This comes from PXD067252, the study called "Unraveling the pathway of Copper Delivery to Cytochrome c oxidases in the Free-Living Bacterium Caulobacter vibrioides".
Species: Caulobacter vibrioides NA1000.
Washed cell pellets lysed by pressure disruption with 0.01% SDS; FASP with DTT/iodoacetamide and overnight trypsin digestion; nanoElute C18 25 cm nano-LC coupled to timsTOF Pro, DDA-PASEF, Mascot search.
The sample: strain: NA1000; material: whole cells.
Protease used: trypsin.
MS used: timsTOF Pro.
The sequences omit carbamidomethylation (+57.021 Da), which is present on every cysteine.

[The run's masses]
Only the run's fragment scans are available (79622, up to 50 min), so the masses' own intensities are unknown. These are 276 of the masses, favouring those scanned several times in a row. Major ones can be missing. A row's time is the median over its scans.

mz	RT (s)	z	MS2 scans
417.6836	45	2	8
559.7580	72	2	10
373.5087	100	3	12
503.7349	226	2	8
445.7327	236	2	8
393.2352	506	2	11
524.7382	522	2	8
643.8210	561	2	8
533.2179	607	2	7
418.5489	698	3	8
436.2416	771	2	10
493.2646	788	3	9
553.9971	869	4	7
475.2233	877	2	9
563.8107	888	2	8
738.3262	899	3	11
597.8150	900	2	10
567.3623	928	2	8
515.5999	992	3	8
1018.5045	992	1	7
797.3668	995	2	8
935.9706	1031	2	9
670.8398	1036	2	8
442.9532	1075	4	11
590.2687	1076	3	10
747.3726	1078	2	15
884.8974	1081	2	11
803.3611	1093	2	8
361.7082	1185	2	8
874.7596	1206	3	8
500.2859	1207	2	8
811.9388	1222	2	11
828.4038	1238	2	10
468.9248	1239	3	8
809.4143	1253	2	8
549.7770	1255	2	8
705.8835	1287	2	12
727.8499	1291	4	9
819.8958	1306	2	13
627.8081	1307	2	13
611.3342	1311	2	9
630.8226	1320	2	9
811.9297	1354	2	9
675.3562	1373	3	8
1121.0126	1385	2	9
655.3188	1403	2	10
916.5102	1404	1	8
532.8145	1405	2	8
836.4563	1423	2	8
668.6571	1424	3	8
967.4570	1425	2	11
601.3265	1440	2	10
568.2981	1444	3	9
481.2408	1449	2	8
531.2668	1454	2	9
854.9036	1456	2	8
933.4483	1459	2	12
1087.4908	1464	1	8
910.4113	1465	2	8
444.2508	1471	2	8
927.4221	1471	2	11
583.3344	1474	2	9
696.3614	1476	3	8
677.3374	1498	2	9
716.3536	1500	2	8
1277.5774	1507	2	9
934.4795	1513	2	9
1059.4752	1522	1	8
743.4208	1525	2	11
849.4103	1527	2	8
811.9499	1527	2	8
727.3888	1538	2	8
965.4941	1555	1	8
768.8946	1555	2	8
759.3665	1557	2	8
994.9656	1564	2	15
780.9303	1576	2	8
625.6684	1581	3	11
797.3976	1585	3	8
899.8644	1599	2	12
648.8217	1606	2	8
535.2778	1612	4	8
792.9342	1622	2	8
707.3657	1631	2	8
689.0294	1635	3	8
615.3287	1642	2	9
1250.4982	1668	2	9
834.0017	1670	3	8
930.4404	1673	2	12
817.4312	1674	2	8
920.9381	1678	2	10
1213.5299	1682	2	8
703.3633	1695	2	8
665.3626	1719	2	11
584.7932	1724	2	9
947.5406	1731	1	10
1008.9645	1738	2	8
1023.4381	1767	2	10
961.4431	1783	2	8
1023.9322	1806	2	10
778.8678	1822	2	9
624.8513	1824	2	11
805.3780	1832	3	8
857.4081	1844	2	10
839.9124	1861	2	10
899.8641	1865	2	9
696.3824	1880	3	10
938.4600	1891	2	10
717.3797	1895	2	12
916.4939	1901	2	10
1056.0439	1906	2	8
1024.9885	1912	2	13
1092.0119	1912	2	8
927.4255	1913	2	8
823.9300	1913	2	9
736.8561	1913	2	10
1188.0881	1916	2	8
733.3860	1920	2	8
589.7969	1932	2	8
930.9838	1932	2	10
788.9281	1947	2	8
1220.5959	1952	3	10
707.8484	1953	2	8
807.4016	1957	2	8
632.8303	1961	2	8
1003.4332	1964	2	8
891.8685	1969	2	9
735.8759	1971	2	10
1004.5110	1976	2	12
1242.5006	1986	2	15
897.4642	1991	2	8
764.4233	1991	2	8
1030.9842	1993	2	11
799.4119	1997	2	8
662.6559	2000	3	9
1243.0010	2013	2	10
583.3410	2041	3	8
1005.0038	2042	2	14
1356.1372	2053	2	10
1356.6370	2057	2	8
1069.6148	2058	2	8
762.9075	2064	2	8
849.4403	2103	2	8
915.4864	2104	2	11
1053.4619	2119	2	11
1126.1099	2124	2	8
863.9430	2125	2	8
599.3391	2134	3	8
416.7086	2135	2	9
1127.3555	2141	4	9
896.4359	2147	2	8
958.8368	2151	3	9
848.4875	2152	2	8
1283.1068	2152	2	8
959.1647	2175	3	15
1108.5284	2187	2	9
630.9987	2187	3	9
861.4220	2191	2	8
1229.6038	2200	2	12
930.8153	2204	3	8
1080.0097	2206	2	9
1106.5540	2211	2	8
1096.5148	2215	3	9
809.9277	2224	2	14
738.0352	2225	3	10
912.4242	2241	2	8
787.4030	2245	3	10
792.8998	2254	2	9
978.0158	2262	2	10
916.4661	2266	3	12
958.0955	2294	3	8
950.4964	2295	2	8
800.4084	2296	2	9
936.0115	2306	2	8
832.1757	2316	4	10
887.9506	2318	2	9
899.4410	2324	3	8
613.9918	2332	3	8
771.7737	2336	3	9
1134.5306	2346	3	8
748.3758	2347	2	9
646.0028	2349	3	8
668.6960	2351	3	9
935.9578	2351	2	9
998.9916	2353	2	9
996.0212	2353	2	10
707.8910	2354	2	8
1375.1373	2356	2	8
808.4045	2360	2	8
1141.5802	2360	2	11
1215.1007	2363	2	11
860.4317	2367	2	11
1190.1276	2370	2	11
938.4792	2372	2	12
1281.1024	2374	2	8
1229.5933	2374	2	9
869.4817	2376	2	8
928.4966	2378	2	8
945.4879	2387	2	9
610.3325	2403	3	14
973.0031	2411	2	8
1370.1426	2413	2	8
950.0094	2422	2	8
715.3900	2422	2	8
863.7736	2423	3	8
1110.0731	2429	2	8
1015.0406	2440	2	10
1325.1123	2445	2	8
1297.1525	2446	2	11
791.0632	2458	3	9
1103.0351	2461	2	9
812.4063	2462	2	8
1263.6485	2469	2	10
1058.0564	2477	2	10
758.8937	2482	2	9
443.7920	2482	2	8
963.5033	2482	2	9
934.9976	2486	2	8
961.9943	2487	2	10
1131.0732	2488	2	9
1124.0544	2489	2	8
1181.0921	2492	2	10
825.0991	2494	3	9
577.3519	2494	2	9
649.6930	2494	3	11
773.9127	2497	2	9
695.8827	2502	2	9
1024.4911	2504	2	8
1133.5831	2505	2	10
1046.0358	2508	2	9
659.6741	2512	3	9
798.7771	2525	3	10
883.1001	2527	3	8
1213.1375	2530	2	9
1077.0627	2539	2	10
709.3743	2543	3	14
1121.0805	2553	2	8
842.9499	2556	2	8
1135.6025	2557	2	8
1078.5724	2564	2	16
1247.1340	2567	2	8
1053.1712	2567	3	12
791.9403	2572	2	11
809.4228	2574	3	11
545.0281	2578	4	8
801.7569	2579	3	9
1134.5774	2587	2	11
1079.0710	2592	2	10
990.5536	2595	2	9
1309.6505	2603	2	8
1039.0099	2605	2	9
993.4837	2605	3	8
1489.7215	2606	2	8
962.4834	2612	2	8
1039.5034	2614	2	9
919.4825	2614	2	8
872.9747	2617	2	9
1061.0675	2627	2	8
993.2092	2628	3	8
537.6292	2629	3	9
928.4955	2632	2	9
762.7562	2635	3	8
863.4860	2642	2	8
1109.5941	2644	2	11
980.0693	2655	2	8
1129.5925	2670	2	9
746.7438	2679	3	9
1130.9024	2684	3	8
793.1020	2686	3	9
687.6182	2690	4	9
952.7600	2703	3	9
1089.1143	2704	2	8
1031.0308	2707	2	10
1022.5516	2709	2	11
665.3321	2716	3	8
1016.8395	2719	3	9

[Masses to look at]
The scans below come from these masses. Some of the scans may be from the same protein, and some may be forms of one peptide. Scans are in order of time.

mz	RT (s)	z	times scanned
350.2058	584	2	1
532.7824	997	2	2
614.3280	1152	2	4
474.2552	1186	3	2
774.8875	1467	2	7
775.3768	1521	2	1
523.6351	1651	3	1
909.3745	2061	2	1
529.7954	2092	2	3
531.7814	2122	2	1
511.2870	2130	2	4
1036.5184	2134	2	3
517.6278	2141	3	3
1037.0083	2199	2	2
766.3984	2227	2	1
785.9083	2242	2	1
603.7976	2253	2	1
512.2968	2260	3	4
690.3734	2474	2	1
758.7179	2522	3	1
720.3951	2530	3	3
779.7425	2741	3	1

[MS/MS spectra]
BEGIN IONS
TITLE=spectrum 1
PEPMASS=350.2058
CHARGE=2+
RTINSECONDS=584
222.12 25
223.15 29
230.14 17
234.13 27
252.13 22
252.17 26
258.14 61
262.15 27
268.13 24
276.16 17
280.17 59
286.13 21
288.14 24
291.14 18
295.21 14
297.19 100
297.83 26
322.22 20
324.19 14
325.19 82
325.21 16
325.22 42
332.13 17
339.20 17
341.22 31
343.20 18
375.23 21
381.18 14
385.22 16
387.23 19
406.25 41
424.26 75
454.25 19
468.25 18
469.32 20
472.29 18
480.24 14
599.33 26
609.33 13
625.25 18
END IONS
Putative peptide: AAAPLEK
Estimated probability: 55%
Next best: none of these (prob. 45%)
Source protein: a variant or close relative of non-specific protein-tyrosine kinase (CCNA_00163, A0A0H3C4L4), if the peptide is right
Interpreted peaks:
424.26  b5
258.14  y2-H2O
406.25  b5-H2O
276.16  y2

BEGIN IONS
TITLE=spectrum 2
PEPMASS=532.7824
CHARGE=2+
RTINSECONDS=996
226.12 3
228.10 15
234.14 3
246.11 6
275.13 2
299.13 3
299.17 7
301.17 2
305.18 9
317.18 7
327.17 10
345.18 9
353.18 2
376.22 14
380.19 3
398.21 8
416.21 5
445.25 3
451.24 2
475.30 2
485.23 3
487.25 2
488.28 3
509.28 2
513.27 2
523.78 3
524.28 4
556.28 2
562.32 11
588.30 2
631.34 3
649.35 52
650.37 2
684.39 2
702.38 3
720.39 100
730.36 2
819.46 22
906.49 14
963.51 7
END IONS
Putative peptide: TGSVASSVAASK
Estimated probability: 99%
Next best: none close
Source protein: non-specific protein-tyrosine kinase (CCNA_00163, A0A0H3C4L4)
Interpreted peaks:
720.39  y8
649.35  y7
819.46  y9
228.10  b3-H2O
376.22  y4
906.49  y10
562.32  y6
327.17  b4-H2O
305.18  y3
345.18  b4
398.21  b5-H2O
317.18  a4
963.51  y11
246.11  b3
416.21  b5
524.28  parent-NH3^2
234.14  y2
702.38  y8-H2O
485.23  b6-H2O
523.78  parent-H2O^2
631.34  y7-H2O

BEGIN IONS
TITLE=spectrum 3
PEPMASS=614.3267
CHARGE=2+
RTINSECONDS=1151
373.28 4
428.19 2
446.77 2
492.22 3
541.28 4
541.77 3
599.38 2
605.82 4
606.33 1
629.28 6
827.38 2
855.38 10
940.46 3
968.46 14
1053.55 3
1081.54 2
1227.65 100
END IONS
Putative peptide: YGDRHPELLK
Estimated probability: 99%
Next best: none close
Source protein: non-specific protein-tyrosine kinase (CCNA_00163, A0A0H3C4L4)
Interpreted peaks:
1227.65  parent
968.46  b8
855.38  b7
629.28  b5
373.28  y3
541.28  b9^2
605.82  parent-NH3^2
492.22  b4
1053.55  a9
940.46  a8
827.38  a7
428.19  b7^2
446.77  y7^2
599.38  y5
1081.54  b9

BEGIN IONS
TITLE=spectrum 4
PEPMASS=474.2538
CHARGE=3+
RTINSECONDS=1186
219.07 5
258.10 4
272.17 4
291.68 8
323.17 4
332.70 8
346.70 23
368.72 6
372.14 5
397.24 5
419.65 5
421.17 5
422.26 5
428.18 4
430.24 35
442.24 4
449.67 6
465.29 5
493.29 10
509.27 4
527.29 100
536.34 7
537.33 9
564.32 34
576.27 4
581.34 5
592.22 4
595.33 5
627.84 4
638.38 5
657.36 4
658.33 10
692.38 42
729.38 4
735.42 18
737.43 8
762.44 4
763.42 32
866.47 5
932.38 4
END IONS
Putative peptide: PARPAAQAMPSAPR
Estimated probability: 90%
Next best: none close
Source protein: Cell cycle regulatory protein GcrA (gcrA, A0A0H3C9J4)
Interpreted peaks:
527.29  y5
692.38  b7
430.24  y4
564.32  b6
763.42  b8
346.70  b7^2
735.42  a8
493.29  b5
658.33  y6
422.26  b4
465.29  a5
272.17  y2
729.38  y7

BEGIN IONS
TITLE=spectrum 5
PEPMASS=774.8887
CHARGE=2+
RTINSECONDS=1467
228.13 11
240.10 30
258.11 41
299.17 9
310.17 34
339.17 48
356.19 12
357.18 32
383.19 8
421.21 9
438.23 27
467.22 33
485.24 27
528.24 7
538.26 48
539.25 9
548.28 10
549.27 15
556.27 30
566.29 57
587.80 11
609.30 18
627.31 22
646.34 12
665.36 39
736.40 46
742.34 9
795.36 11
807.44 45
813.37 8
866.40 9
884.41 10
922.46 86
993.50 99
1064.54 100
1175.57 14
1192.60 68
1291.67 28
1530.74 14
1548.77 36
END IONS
Putative peptide: EQVQAADAAVQQYK
Estimated probability: 99%
Next best: none close
Source protein: non-specific protein-tyrosine kinase (CCNA_00163, A0A0H3C4L4)
Interpreted peaks:
1064.54  y10
993.50  y9
922.46  y8
1192.60  y11
566.29  y4
538.26  b5-H2O
339.17  b3-H2O
736.40  y6
807.44  y7
258.11  b2
665.36  y5
1548.77  parent
467.22  b4-H2O
357.18  b3
556.27  b5
240.10  b2-H2O
1291.67  y12
438.23  y3
485.24  b4
627.31  b6
609.30  b6-H2O
549.27  y4-NH3
1175.57  y11-NH3
356.19  int QVQ
646.34  y12^2
228.13  int QV
587.80  y11-H2O^2
795.36  b8-H2O
548.28  y4-H2O
884.41  b9
539.25  b5-NH3
421.21  y3-NH3
742.34  b7
866.40  b9-H2O
299.17  int VQA
813.37  b8

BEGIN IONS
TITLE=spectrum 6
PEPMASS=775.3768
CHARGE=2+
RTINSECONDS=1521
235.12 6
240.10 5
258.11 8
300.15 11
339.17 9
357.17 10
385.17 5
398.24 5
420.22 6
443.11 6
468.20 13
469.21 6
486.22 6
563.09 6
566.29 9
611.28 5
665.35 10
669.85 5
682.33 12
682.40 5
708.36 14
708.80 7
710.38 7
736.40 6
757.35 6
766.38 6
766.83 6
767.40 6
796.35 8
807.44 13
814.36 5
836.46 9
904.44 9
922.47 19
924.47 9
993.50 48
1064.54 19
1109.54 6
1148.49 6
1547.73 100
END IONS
Relative to scan 5, this peptide measures about 0.98 Da heavier. Recurring here: scan 5's b3, y4, y5, y6, y7, y8, y9 and y10. Shifted by that mass: scan 5's b4 to 486.22, b8 to 814.36.
Putative peptide: EQVQ[Deamidated]AADAAVQQYK
Estimated probability: 99%
Next best: none close
Source protein: non-specific protein-tyrosine kinase (CCNA_00163, A0A0H3C4L4)
Interpreted peaks:
993.50  y9
922.47  y8
1064.54  y10
468.20  b4-H2O
807.44  y7
300.15  int VQ[Deamidated]A
665.35  y5
357.17  b3
904.44  y8-H2O
339.17  b3-H2O
566.29  y4
258.11  b2
796.35  b8-H2O
736.40  y6
766.38  parent-H2O^2
486.22  b4
420.22  y3-H2O
814.36  b8
240.10  b2-H2O

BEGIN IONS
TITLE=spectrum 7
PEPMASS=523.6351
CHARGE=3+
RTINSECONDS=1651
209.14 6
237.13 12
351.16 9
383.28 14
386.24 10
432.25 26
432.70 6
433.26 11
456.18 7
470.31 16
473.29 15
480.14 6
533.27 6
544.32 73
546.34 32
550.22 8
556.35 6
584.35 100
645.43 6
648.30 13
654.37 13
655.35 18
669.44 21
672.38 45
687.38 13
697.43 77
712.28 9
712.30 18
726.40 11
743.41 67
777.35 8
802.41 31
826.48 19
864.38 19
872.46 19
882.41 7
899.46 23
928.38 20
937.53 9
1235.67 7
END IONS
Putative peptide: RIISNLEAQAQVAR
Estimated probability: 99%
Next best: none close
Source protein: non-specific protein-tyrosine kinase (CCNA_00163, A0A0H3C4L4)
Interpreted peaks:
584.35  b5
697.43  b6
544.32  y5
743.41  y7
672.38  y6
669.44  a6
826.48  b7
872.46  y8
655.35  y6-NH3
470.31  b4
473.29  y4
383.28  b3
726.40  y7-NH3
556.35  a5

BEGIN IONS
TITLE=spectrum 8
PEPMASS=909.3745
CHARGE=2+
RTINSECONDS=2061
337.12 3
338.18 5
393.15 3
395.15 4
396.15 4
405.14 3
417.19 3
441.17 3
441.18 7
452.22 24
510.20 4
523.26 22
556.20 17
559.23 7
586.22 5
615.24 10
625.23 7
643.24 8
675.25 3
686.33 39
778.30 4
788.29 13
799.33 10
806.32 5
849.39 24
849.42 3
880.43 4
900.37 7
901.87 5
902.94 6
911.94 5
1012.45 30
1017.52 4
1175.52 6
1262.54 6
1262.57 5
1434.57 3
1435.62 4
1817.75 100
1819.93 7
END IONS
Putative peptide: YGYGDSYYYYANYR
Estimated probability: 99%
Next best: none close
Source protein: non-specific protein-tyrosine kinase (CCNA_00163, A0A0H3C4L4)
Interpreted peaks:
1817.75  parent
686.33  y5
1012.45  y7
849.39  y6
452.22  y3
523.26  y4
556.20  b5
788.29  b7-H2O
799.33  y12^2
615.24  a6
643.24  b6
900.37  parent-H2O^2
625.23  b6-H2O
441.18  b4
1262.54  y9
1175.52  y8
338.18  y2
1434.57  y11

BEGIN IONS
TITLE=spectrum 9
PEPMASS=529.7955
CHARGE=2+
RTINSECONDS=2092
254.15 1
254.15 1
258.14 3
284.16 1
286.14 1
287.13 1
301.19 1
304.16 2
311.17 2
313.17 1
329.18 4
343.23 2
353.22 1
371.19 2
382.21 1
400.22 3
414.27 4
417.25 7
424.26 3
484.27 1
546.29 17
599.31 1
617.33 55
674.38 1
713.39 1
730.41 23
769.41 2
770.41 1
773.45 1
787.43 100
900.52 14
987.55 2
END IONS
Putative peptide: ASIGLAELER
Estimated probability: 99%
Next best: none close
Source protein: non-specific protein-tyrosine kinase (CCNA_00163, A0A0H3C4L4)
Interpreted peaks:
787.43  y7
617.33  y5
730.41  y6
546.29  y4
900.52  y8
417.25  y3
329.18  b4
258.14  int SIG
424.26  b5-H2O
400.22  y3-NH3
987.55  y9
304.16  y2
311.17  b4-H2O
371.19  int GLAE
287.13  y2-NH3
770.41  y7-NH3
254.15  b3-H2O
301.19  a4
713.39  y6-NH3

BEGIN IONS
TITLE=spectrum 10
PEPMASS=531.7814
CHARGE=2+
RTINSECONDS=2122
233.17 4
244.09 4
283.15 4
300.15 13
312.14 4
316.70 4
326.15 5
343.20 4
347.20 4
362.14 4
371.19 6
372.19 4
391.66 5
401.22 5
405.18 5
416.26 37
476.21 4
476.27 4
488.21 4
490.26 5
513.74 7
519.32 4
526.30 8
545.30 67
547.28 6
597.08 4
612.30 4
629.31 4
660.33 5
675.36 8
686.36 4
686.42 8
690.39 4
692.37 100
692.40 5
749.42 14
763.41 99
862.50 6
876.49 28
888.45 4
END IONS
Putative peptide: GELAFEGALR
Estimated probability: 99%
Next best: none close
Source protein: Phosphoserine phosphatase (CCNA_02182, A0A0H3C974)
Interpreted peaks:
692.37  y6
763.41  y7
545.30  y5
416.26  y4
876.49  y8
300.15  b3
675.36  y6-NH3
371.19  b4
405.18  int AFEG
343.20  a4
888.45  b9

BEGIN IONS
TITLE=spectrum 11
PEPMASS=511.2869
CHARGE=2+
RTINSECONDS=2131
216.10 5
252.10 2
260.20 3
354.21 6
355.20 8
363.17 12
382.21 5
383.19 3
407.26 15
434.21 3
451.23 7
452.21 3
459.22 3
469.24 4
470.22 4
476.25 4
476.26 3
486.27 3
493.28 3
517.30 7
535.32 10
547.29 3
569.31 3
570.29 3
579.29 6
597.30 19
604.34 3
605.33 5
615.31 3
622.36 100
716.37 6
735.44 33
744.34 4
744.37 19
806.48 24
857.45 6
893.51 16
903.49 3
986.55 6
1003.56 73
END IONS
Putative peptide: QSAISQFLK
Estimated probability: 99%
Next best: none close
Source protein: non-specific protein-tyrosine kinase (CCNA_00163, A0A0H3C4L4)
Interpreted peaks:
622.36  y5
735.44  y6
806.48  y7
744.37  b7-H2O
597.30  b6-H2O
893.51  y8
407.26  y3
363.17  int SQF
535.32  y4
857.45  b8-H2O
216.10  b2
382.21  b4-H2O
605.33  y5-NH3
470.22  b5-NH3
469.24  b5-H2O
476.25  int ISQF
604.34  y5-H2O
383.19  b4-NH3
260.20  y2
615.31  b6

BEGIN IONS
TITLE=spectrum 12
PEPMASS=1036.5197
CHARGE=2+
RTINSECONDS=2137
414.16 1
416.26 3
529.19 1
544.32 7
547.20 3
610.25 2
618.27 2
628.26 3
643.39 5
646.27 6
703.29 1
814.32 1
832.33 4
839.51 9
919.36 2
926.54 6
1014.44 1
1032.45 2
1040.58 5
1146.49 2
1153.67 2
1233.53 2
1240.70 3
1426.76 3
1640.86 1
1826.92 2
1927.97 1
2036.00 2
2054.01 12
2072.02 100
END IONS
Putative peptide: GSTGEDVGESLNSPVVQQLR
Estimated probability: 99%
Next best: none close
Source protein: non-specific protein-tyrosine kinase (CCNA_00163, A0A0H3C4L4)
Interpreted peaks:
2072.02  parent
839.51  y7
544.32  y4
926.54  y8
646.27  b7
1040.58  y9
643.39  y5
832.33  b9
628.26  b7-H2O
1426.76  y13
1240.70  y11
547.20  b6
416.26  y3
1826.92  y17
1032.45  b11
1233.53  b13
1153.67  y10
919.36  b10
1146.49  b12
618.27  a7
1927.97  y18
1014.44  b11-H2O
529.19  b6-H2O
703.29  b8
814.32  b9-H2O
414.16  b5-H2O
1640.86  y15

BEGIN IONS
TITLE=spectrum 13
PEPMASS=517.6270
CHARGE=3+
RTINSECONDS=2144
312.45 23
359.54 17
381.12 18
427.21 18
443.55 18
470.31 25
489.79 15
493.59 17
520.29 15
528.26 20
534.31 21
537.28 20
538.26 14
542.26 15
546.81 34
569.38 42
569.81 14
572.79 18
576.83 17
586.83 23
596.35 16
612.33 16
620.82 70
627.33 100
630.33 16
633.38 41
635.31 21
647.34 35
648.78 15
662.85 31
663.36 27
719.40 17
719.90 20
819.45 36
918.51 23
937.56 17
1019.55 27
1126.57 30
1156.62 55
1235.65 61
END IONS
Putative peptide: ILAPHTDAVVM[Oxidation]LVR
Estimated probability: 99%
Next best: none close
Source protein: non-specific protein-tyrosine kinase (CCNA_00163, A0A0H3C4L4)
Interpreted peaks:
627.33  y11^2
1235.65  y11-H2O
1156.62  y10
569.38  y5-CH4SO
633.38  b6
819.45  b8
662.85  y12^2
1019.55  y9
470.31  y4-CH4SO
918.51  b9
534.31  y4
719.90  y13^2 13C
719.40  y13^2
630.33  b12-H2O^2
569.81  y10-H2O^2

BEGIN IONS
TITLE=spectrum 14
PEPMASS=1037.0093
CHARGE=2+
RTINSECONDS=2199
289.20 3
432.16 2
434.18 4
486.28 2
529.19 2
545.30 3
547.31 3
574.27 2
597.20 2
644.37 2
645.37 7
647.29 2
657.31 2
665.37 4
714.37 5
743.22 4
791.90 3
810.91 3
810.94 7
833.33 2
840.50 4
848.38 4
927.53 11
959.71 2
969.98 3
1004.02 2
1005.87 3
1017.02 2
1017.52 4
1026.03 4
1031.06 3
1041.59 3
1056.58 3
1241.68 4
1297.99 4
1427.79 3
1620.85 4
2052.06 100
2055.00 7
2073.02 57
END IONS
Putative peptide: GSTGEDVGESLNSPVVQQ[Deamidated]LR
Estimated probability: 45%
Next best: GSTGEDVGESLNSPVVQ[Deamidated]QLR (prob. 40%)
The peaks do not settle the modification site.
Source protein: non-specific protein-tyrosine kinase (CCNA_00163, A0A0H3C4L4)
Interpreted peaks (best match):
927.53  y8
714.37  y13^2
1241.68  y11
840.50  y7
1041.59  y9
545.30  y4
529.19  b6-H2O
644.37  y5

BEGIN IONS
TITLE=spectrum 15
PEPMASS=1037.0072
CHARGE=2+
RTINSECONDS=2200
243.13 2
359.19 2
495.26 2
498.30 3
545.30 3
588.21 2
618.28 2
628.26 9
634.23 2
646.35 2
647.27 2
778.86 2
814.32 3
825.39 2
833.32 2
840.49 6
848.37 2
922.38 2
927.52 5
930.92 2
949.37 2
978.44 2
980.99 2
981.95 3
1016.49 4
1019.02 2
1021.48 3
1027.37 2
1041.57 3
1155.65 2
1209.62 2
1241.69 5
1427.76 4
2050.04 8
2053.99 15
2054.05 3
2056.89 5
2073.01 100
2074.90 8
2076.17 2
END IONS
Putative peptide: GSTGEDVGESLNSPVVQ[Deamidated]QLR
Estimated probability: 45%
Next best: GSTGEDVGESLNSPVVQQ[Deamidated]LR (prob. 45%)
The peaks do not settle the modification site.
Source protein: non-specific protein-tyrosine kinase (CCNA_00163, A0A0H3C4L4)
Interpreted peaks (best match):
2073.01  parent
628.26  b7-H2O
840.49  y7
1241.69  y11
927.52  y8
1427.76  y13
814.32  b9-H2O
545.30  y4
1041.57  y9

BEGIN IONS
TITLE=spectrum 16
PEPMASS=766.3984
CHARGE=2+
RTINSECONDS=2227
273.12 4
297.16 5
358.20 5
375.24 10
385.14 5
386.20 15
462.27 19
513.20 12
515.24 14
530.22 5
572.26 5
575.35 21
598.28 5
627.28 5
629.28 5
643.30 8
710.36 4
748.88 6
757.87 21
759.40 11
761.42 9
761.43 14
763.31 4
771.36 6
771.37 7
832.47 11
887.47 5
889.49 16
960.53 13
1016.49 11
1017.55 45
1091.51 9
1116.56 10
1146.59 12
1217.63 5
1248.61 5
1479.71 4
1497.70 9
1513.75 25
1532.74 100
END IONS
Putative peptide: LSNAEGAGAWLSTVR
Estimated probability: 99%
Next best: none close
Source protein: non-specific protein-tyrosine kinase (CCNA_00163, A0A0H3C4L4)
Interpreted peaks:
1017.55  y10
575.35  y5
757.87  parent-NH3^2
462.27  y4
889.49  y8
386.20  b4
761.43  y6
515.24  b5
960.53  y9
1146.59  y11
832.47  y7
375.24  y3
643.30  b7
771.36  b9
297.16  b3-H2O
1217.63  y12
358.20  y3-NH3
572.26  b6
273.12  int SNA

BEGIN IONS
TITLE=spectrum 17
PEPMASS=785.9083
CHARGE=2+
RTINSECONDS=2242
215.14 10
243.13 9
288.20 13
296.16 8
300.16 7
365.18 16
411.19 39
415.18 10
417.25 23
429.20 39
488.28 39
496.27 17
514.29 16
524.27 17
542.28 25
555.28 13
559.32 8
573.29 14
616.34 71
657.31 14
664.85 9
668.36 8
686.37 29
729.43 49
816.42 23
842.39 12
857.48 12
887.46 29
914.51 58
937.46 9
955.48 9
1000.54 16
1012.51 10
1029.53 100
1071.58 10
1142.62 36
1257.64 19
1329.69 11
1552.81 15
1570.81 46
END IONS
Putative peptide: ELADIDGQIQAEIR
Estimated probability: 99%
Next best: none close
Source protein: non-specific protein-tyrosine kinase (CCNA_00163, A0A0H3C4L4)
Interpreted peaks:
1029.53  y9
616.34  y5
914.51  y8
729.43  y6
1570.81  parent
488.28  y4
411.19  b4-H2O
429.20  b4
1142.62  y10
542.28  b5
417.25  y3
1257.64  y11
524.27  b5-H2O
514.29  a5
657.31  b6
288.20  y2
842.39  b8
857.48  y7
215.14  a2
1012.51  y9-NH3
415.18  int ADID
243.13  b2
937.46  b9-H2O
955.48  b9
664.85  y12^2
296.16  b3-H2O
300.16  int LAD

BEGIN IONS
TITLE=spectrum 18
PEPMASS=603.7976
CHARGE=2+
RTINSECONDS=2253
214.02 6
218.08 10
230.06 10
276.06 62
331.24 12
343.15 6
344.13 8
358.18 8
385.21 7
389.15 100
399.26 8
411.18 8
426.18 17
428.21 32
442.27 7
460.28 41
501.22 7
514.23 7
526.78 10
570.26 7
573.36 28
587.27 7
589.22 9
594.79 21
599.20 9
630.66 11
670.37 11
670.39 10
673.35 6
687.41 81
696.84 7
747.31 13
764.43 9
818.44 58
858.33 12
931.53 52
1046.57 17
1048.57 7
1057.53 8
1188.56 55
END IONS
Putative peptide: CDLMNLEAIK
Estimated probability: 99%
Next best: none close
Source protein: D-xylose 1-dehydrogenase (xylB, B8H1Z0)
Interpreted peaks:
389.15  b3
687.41  y6
276.06  b2
818.44  y7
931.53  y8
460.28  y4
428.21  int NLEA
573.36  y5
594.79  parent-H2O^2
1046.57  y9
747.31  b6
858.33  b7-H2O
331.24  y3
670.39  y6-NH3
442.27  y4-H2O

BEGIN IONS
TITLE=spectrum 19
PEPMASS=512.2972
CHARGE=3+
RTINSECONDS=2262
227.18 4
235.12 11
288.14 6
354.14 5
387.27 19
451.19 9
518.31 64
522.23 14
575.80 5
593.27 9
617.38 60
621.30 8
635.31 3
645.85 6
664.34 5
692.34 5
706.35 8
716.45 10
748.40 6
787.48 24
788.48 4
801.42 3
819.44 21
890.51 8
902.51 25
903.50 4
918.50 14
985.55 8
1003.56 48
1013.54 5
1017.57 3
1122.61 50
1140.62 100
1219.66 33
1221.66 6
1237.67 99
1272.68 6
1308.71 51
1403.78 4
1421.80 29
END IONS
Relative to scan 13, this peptide measures about 15.99 Da lighter. Shared peaks include scan 13's b8 and b9. Moved by the same mass: scan 13's y4 to 518.31, y9 to 1003.56, y10 to 1140.62.
Putative peptide: ILAPHTDAVVMLVR
Estimated probability: 99%
Next best: none close
Source protein: non-specific protein-tyrosine kinase (CCNA_00163, A0A0H3C4L4)
Interpreted peaks:
1140.62  y10
1237.67  y11
518.31  y4
617.38  y5
1308.71  y12
1122.61  y10-H2O
1003.56  y9
1219.66  y11-H2O
1421.80  y13
902.51  y8
787.48  y7
819.44  b8
387.27  y3
918.50  b9
522.23  int PHTDA
235.12  int PH
716.45  y6
451.19  int PHTD
890.51  a9
985.55  y9-H2O
621.30  int PHTDAV
645.85  y12-H2O^2
748.40  b7
1403.78  y13-H2O
227.18  b2
1017.57  b10
801.42  b8-H2O

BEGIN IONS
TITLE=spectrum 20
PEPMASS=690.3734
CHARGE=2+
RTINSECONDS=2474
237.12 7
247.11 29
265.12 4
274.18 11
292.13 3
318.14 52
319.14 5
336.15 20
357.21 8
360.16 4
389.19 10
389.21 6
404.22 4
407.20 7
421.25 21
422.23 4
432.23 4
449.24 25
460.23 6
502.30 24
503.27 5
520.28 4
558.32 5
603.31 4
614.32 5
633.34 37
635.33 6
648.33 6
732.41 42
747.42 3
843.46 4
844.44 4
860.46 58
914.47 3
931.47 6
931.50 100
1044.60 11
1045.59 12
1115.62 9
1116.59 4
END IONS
Putative peptide: YTAIAQVMLDVR
Estimated probability: 99%
Next best: none close
Source protein: non-specific protein-tyrosine kinase (CCNA_00163, A0A0H3C4L4)
Interpreted peaks:
931.50  y8
860.46  y7
318.14  b3-H2O
732.41  y6
633.34  y5
247.11  b2-H2O
449.24  b4
502.30  y4
421.25  a4
336.15  b3
274.18  y2
1044.60  y9
1115.62  y10
357.21  int TAIA
237.12  a2
389.21  y3
648.33  b6
558.32  y10^2
520.28  b5
422.23  y7-NH3^2
265.12  b2
747.42  b7
914.47  y8-NH3

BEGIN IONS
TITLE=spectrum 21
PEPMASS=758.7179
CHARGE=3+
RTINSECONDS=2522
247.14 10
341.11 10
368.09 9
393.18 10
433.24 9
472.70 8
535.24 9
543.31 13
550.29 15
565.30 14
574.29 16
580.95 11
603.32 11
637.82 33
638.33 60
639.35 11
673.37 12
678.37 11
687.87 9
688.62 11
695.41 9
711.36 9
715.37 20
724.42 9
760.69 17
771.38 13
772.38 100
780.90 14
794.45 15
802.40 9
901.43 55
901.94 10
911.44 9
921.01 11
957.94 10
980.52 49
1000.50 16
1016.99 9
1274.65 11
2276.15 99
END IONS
Putative peptide: REGLGPLAADFFVEGGDAEPVK
Estimated probability: 90%
Next best: none close
Source protein: Phosphoserine phosphatase (CCNA_02182, A0A0H3C974)
Interpreted peaks:
772.38  y8
901.43  y9
980.52  b10
637.82  b12^2
715.37  y7
1000.50  y10
574.29  y11^2
794.45  b8
771.38  b15-H2O^2
543.31  y5
1274.65  b12
901.94  b18^2
247.14  int FV
957.94  b19-NH3^2
433.24  b9^2

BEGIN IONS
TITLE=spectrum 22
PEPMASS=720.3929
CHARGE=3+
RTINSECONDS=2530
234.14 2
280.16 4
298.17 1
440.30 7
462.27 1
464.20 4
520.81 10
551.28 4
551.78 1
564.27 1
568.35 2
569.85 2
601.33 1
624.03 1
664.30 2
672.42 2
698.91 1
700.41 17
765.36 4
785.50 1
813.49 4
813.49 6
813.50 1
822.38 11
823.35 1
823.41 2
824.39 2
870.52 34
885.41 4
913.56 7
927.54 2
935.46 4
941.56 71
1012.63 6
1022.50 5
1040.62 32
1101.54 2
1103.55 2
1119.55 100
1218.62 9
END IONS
Putative peptide: RLGLPYLGAVPSLGTTVDDSK
Estimated probability: 99%
Next best: none close
Source protein: non-specific protein-tyrosine kinase (CCNA_00163, A0A0H3C4L4)
Interpreted peaks:
1119.55  y11
941.56  b9
870.52  b8
1040.62  b10
700.41  b6
822.38  y8
520.81  b10^2
1218.62  y12
440.30  b4
913.56  a9
1012.63  a10
1022.50  y10
935.46  y9
765.36  y7
464.20  y4
672.42  a6
1101.54  y11-H2O
234.14  y2
601.33  int PYLGAV
813.50  b7
785.50  a7

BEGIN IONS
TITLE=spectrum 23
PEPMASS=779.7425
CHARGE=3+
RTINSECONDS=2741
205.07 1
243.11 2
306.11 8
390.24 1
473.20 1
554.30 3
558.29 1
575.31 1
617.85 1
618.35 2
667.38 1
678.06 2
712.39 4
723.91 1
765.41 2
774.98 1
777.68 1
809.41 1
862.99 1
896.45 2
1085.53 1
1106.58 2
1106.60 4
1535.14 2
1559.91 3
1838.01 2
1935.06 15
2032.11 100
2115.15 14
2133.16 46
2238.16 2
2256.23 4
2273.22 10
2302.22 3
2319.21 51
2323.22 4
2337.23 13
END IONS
Putative peptide: GM[Oxidation]TPPDYLLVKPLSSFAESLR
Estimated probability: 99%
Next best: none close
Source protein: non-specific protein-tyrosine kinase (CCNA_00163, A0A0H3C4L4)
Interpreted peaks:
2032.11  y18
2133.16  y19
1935.06  y17
2115.15  y19-H2O
2337.23  parent
306.11  b3
712.39  b13-H2O^2
1559.91  y14
1106.58  y10
896.45  y8
1838.01  y16
809.41  y7
205.07  b2
667.38  y12^2
575.31  y5
473.20  int PPDY
723.91  y13^2
617.85  y11^2
558.29  y5-NH3
390.24  int YLL
1085.53  b10-H2O

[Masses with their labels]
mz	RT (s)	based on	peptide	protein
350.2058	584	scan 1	AAAPLEK (uncertain)	a variant or close relative of non-specific protein-tyrosine kinase (A0A0H3C4L4), if the peptide is right
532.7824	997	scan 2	TGSVASSVAASK	non-specific protein-tyrosine kinase (A0A0H3C4L4)
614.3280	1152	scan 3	YGDRHPELLK	non-specific protein-tyrosine kinase (A0A0H3C4L4)
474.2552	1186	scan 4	PARPAAQAMPSAPR	gcrA
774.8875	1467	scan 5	EQVQAADAAVQQYK	non-specific protein-tyrosine kinase (A0A0H3C4L4)
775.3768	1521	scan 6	EQVQ[Deamidated]AADAAVQQYK	non-specific protein-tyrosine kinase (A0A0H3C4L4)
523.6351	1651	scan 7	RIISNLEAQAQVAR	non-specific protein-tyrosine kinase (A0A0H3C4L4)
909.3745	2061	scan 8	YGYGDSYYYYANYR	non-specific protein-tyrosine kinase (A0A0H3C4L4)
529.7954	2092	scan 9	ASIGLAELER	non-specific protein-tyrosine kinase (A0A0H3C4L4)
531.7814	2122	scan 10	GELAFEGALR	Phosphoserine phosphatase (A0A0H3C974)
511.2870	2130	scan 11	QSAISQFLK	non-specific protein-tyrosine kinase (A0A0H3C4L4)
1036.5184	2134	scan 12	GSTGEDVGESLNSPVVQQLR	non-specific protein-tyrosine kinase (A0A0H3C4L4)
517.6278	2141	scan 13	ILAPHTDAVVM[Oxidation]LVR	non-specific protein-tyrosine kinase (A0A0H3C4L4)
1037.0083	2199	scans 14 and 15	GSTGEDVGESLNSPVVQQ[Deamidated]LR (site uncertain)	non-specific protein-tyrosine kinase (A0A0H3C4L4)
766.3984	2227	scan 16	LSNAEGAGAWLSTVR	non-specific protein-tyrosine kinase (A0A0H3C4L4)
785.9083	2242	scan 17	ELADIDGQIQAEIR	non-specific protein-tyrosine kinase (A0A0H3C4L4)
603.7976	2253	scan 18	CDLMNLEAIK	xylB
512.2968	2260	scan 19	ILAPHTDAVVMLVR	non-specific protein-tyrosine kinase (A0A0H3C4L4)
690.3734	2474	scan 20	YTAIAQVMLDVR	non-specific protein-tyrosine kinase (A0A0H3C4L4)
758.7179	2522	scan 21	REGLGPLAADFFVEGGDAEPVK	Phosphoserine phosphatase (A0A0H3C974)
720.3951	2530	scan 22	RLGLPYLGAVPSLGTTVDDSK	non-specific protein-tyrosine kinase (A0A0H3C4L4)
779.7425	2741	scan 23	GM[Oxidation]TPPDYLLVKPLSSFAESLR	non-specific protein-tyrosine kinase (A0A0H3C4L4)

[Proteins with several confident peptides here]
- Scans 2, 3, 5, 6, 7, 8, 9, 11, 12, 13, 14, 15, 16, 17, 19, 20, 22 and 23: 14 peptides of non-specific protein-tyrosine kinase (CCNA_00163, A0A0H3C4L4). These scans cover residues 59-70, 123-137, 228-241, 290-309, 326-335, 339-366, 369-380, 389-398, 483-503, 507-527, 583-591, 669-682 and 721-734 of its 739 residues. Scan 1 may belong here too.
- Scans 10 and 21: 2 peptides of Phosphoserine phosphatase (CCNA_02182, A0A0H3C974). These scans cover residues 36-57 and 117-126 of its 292 residues.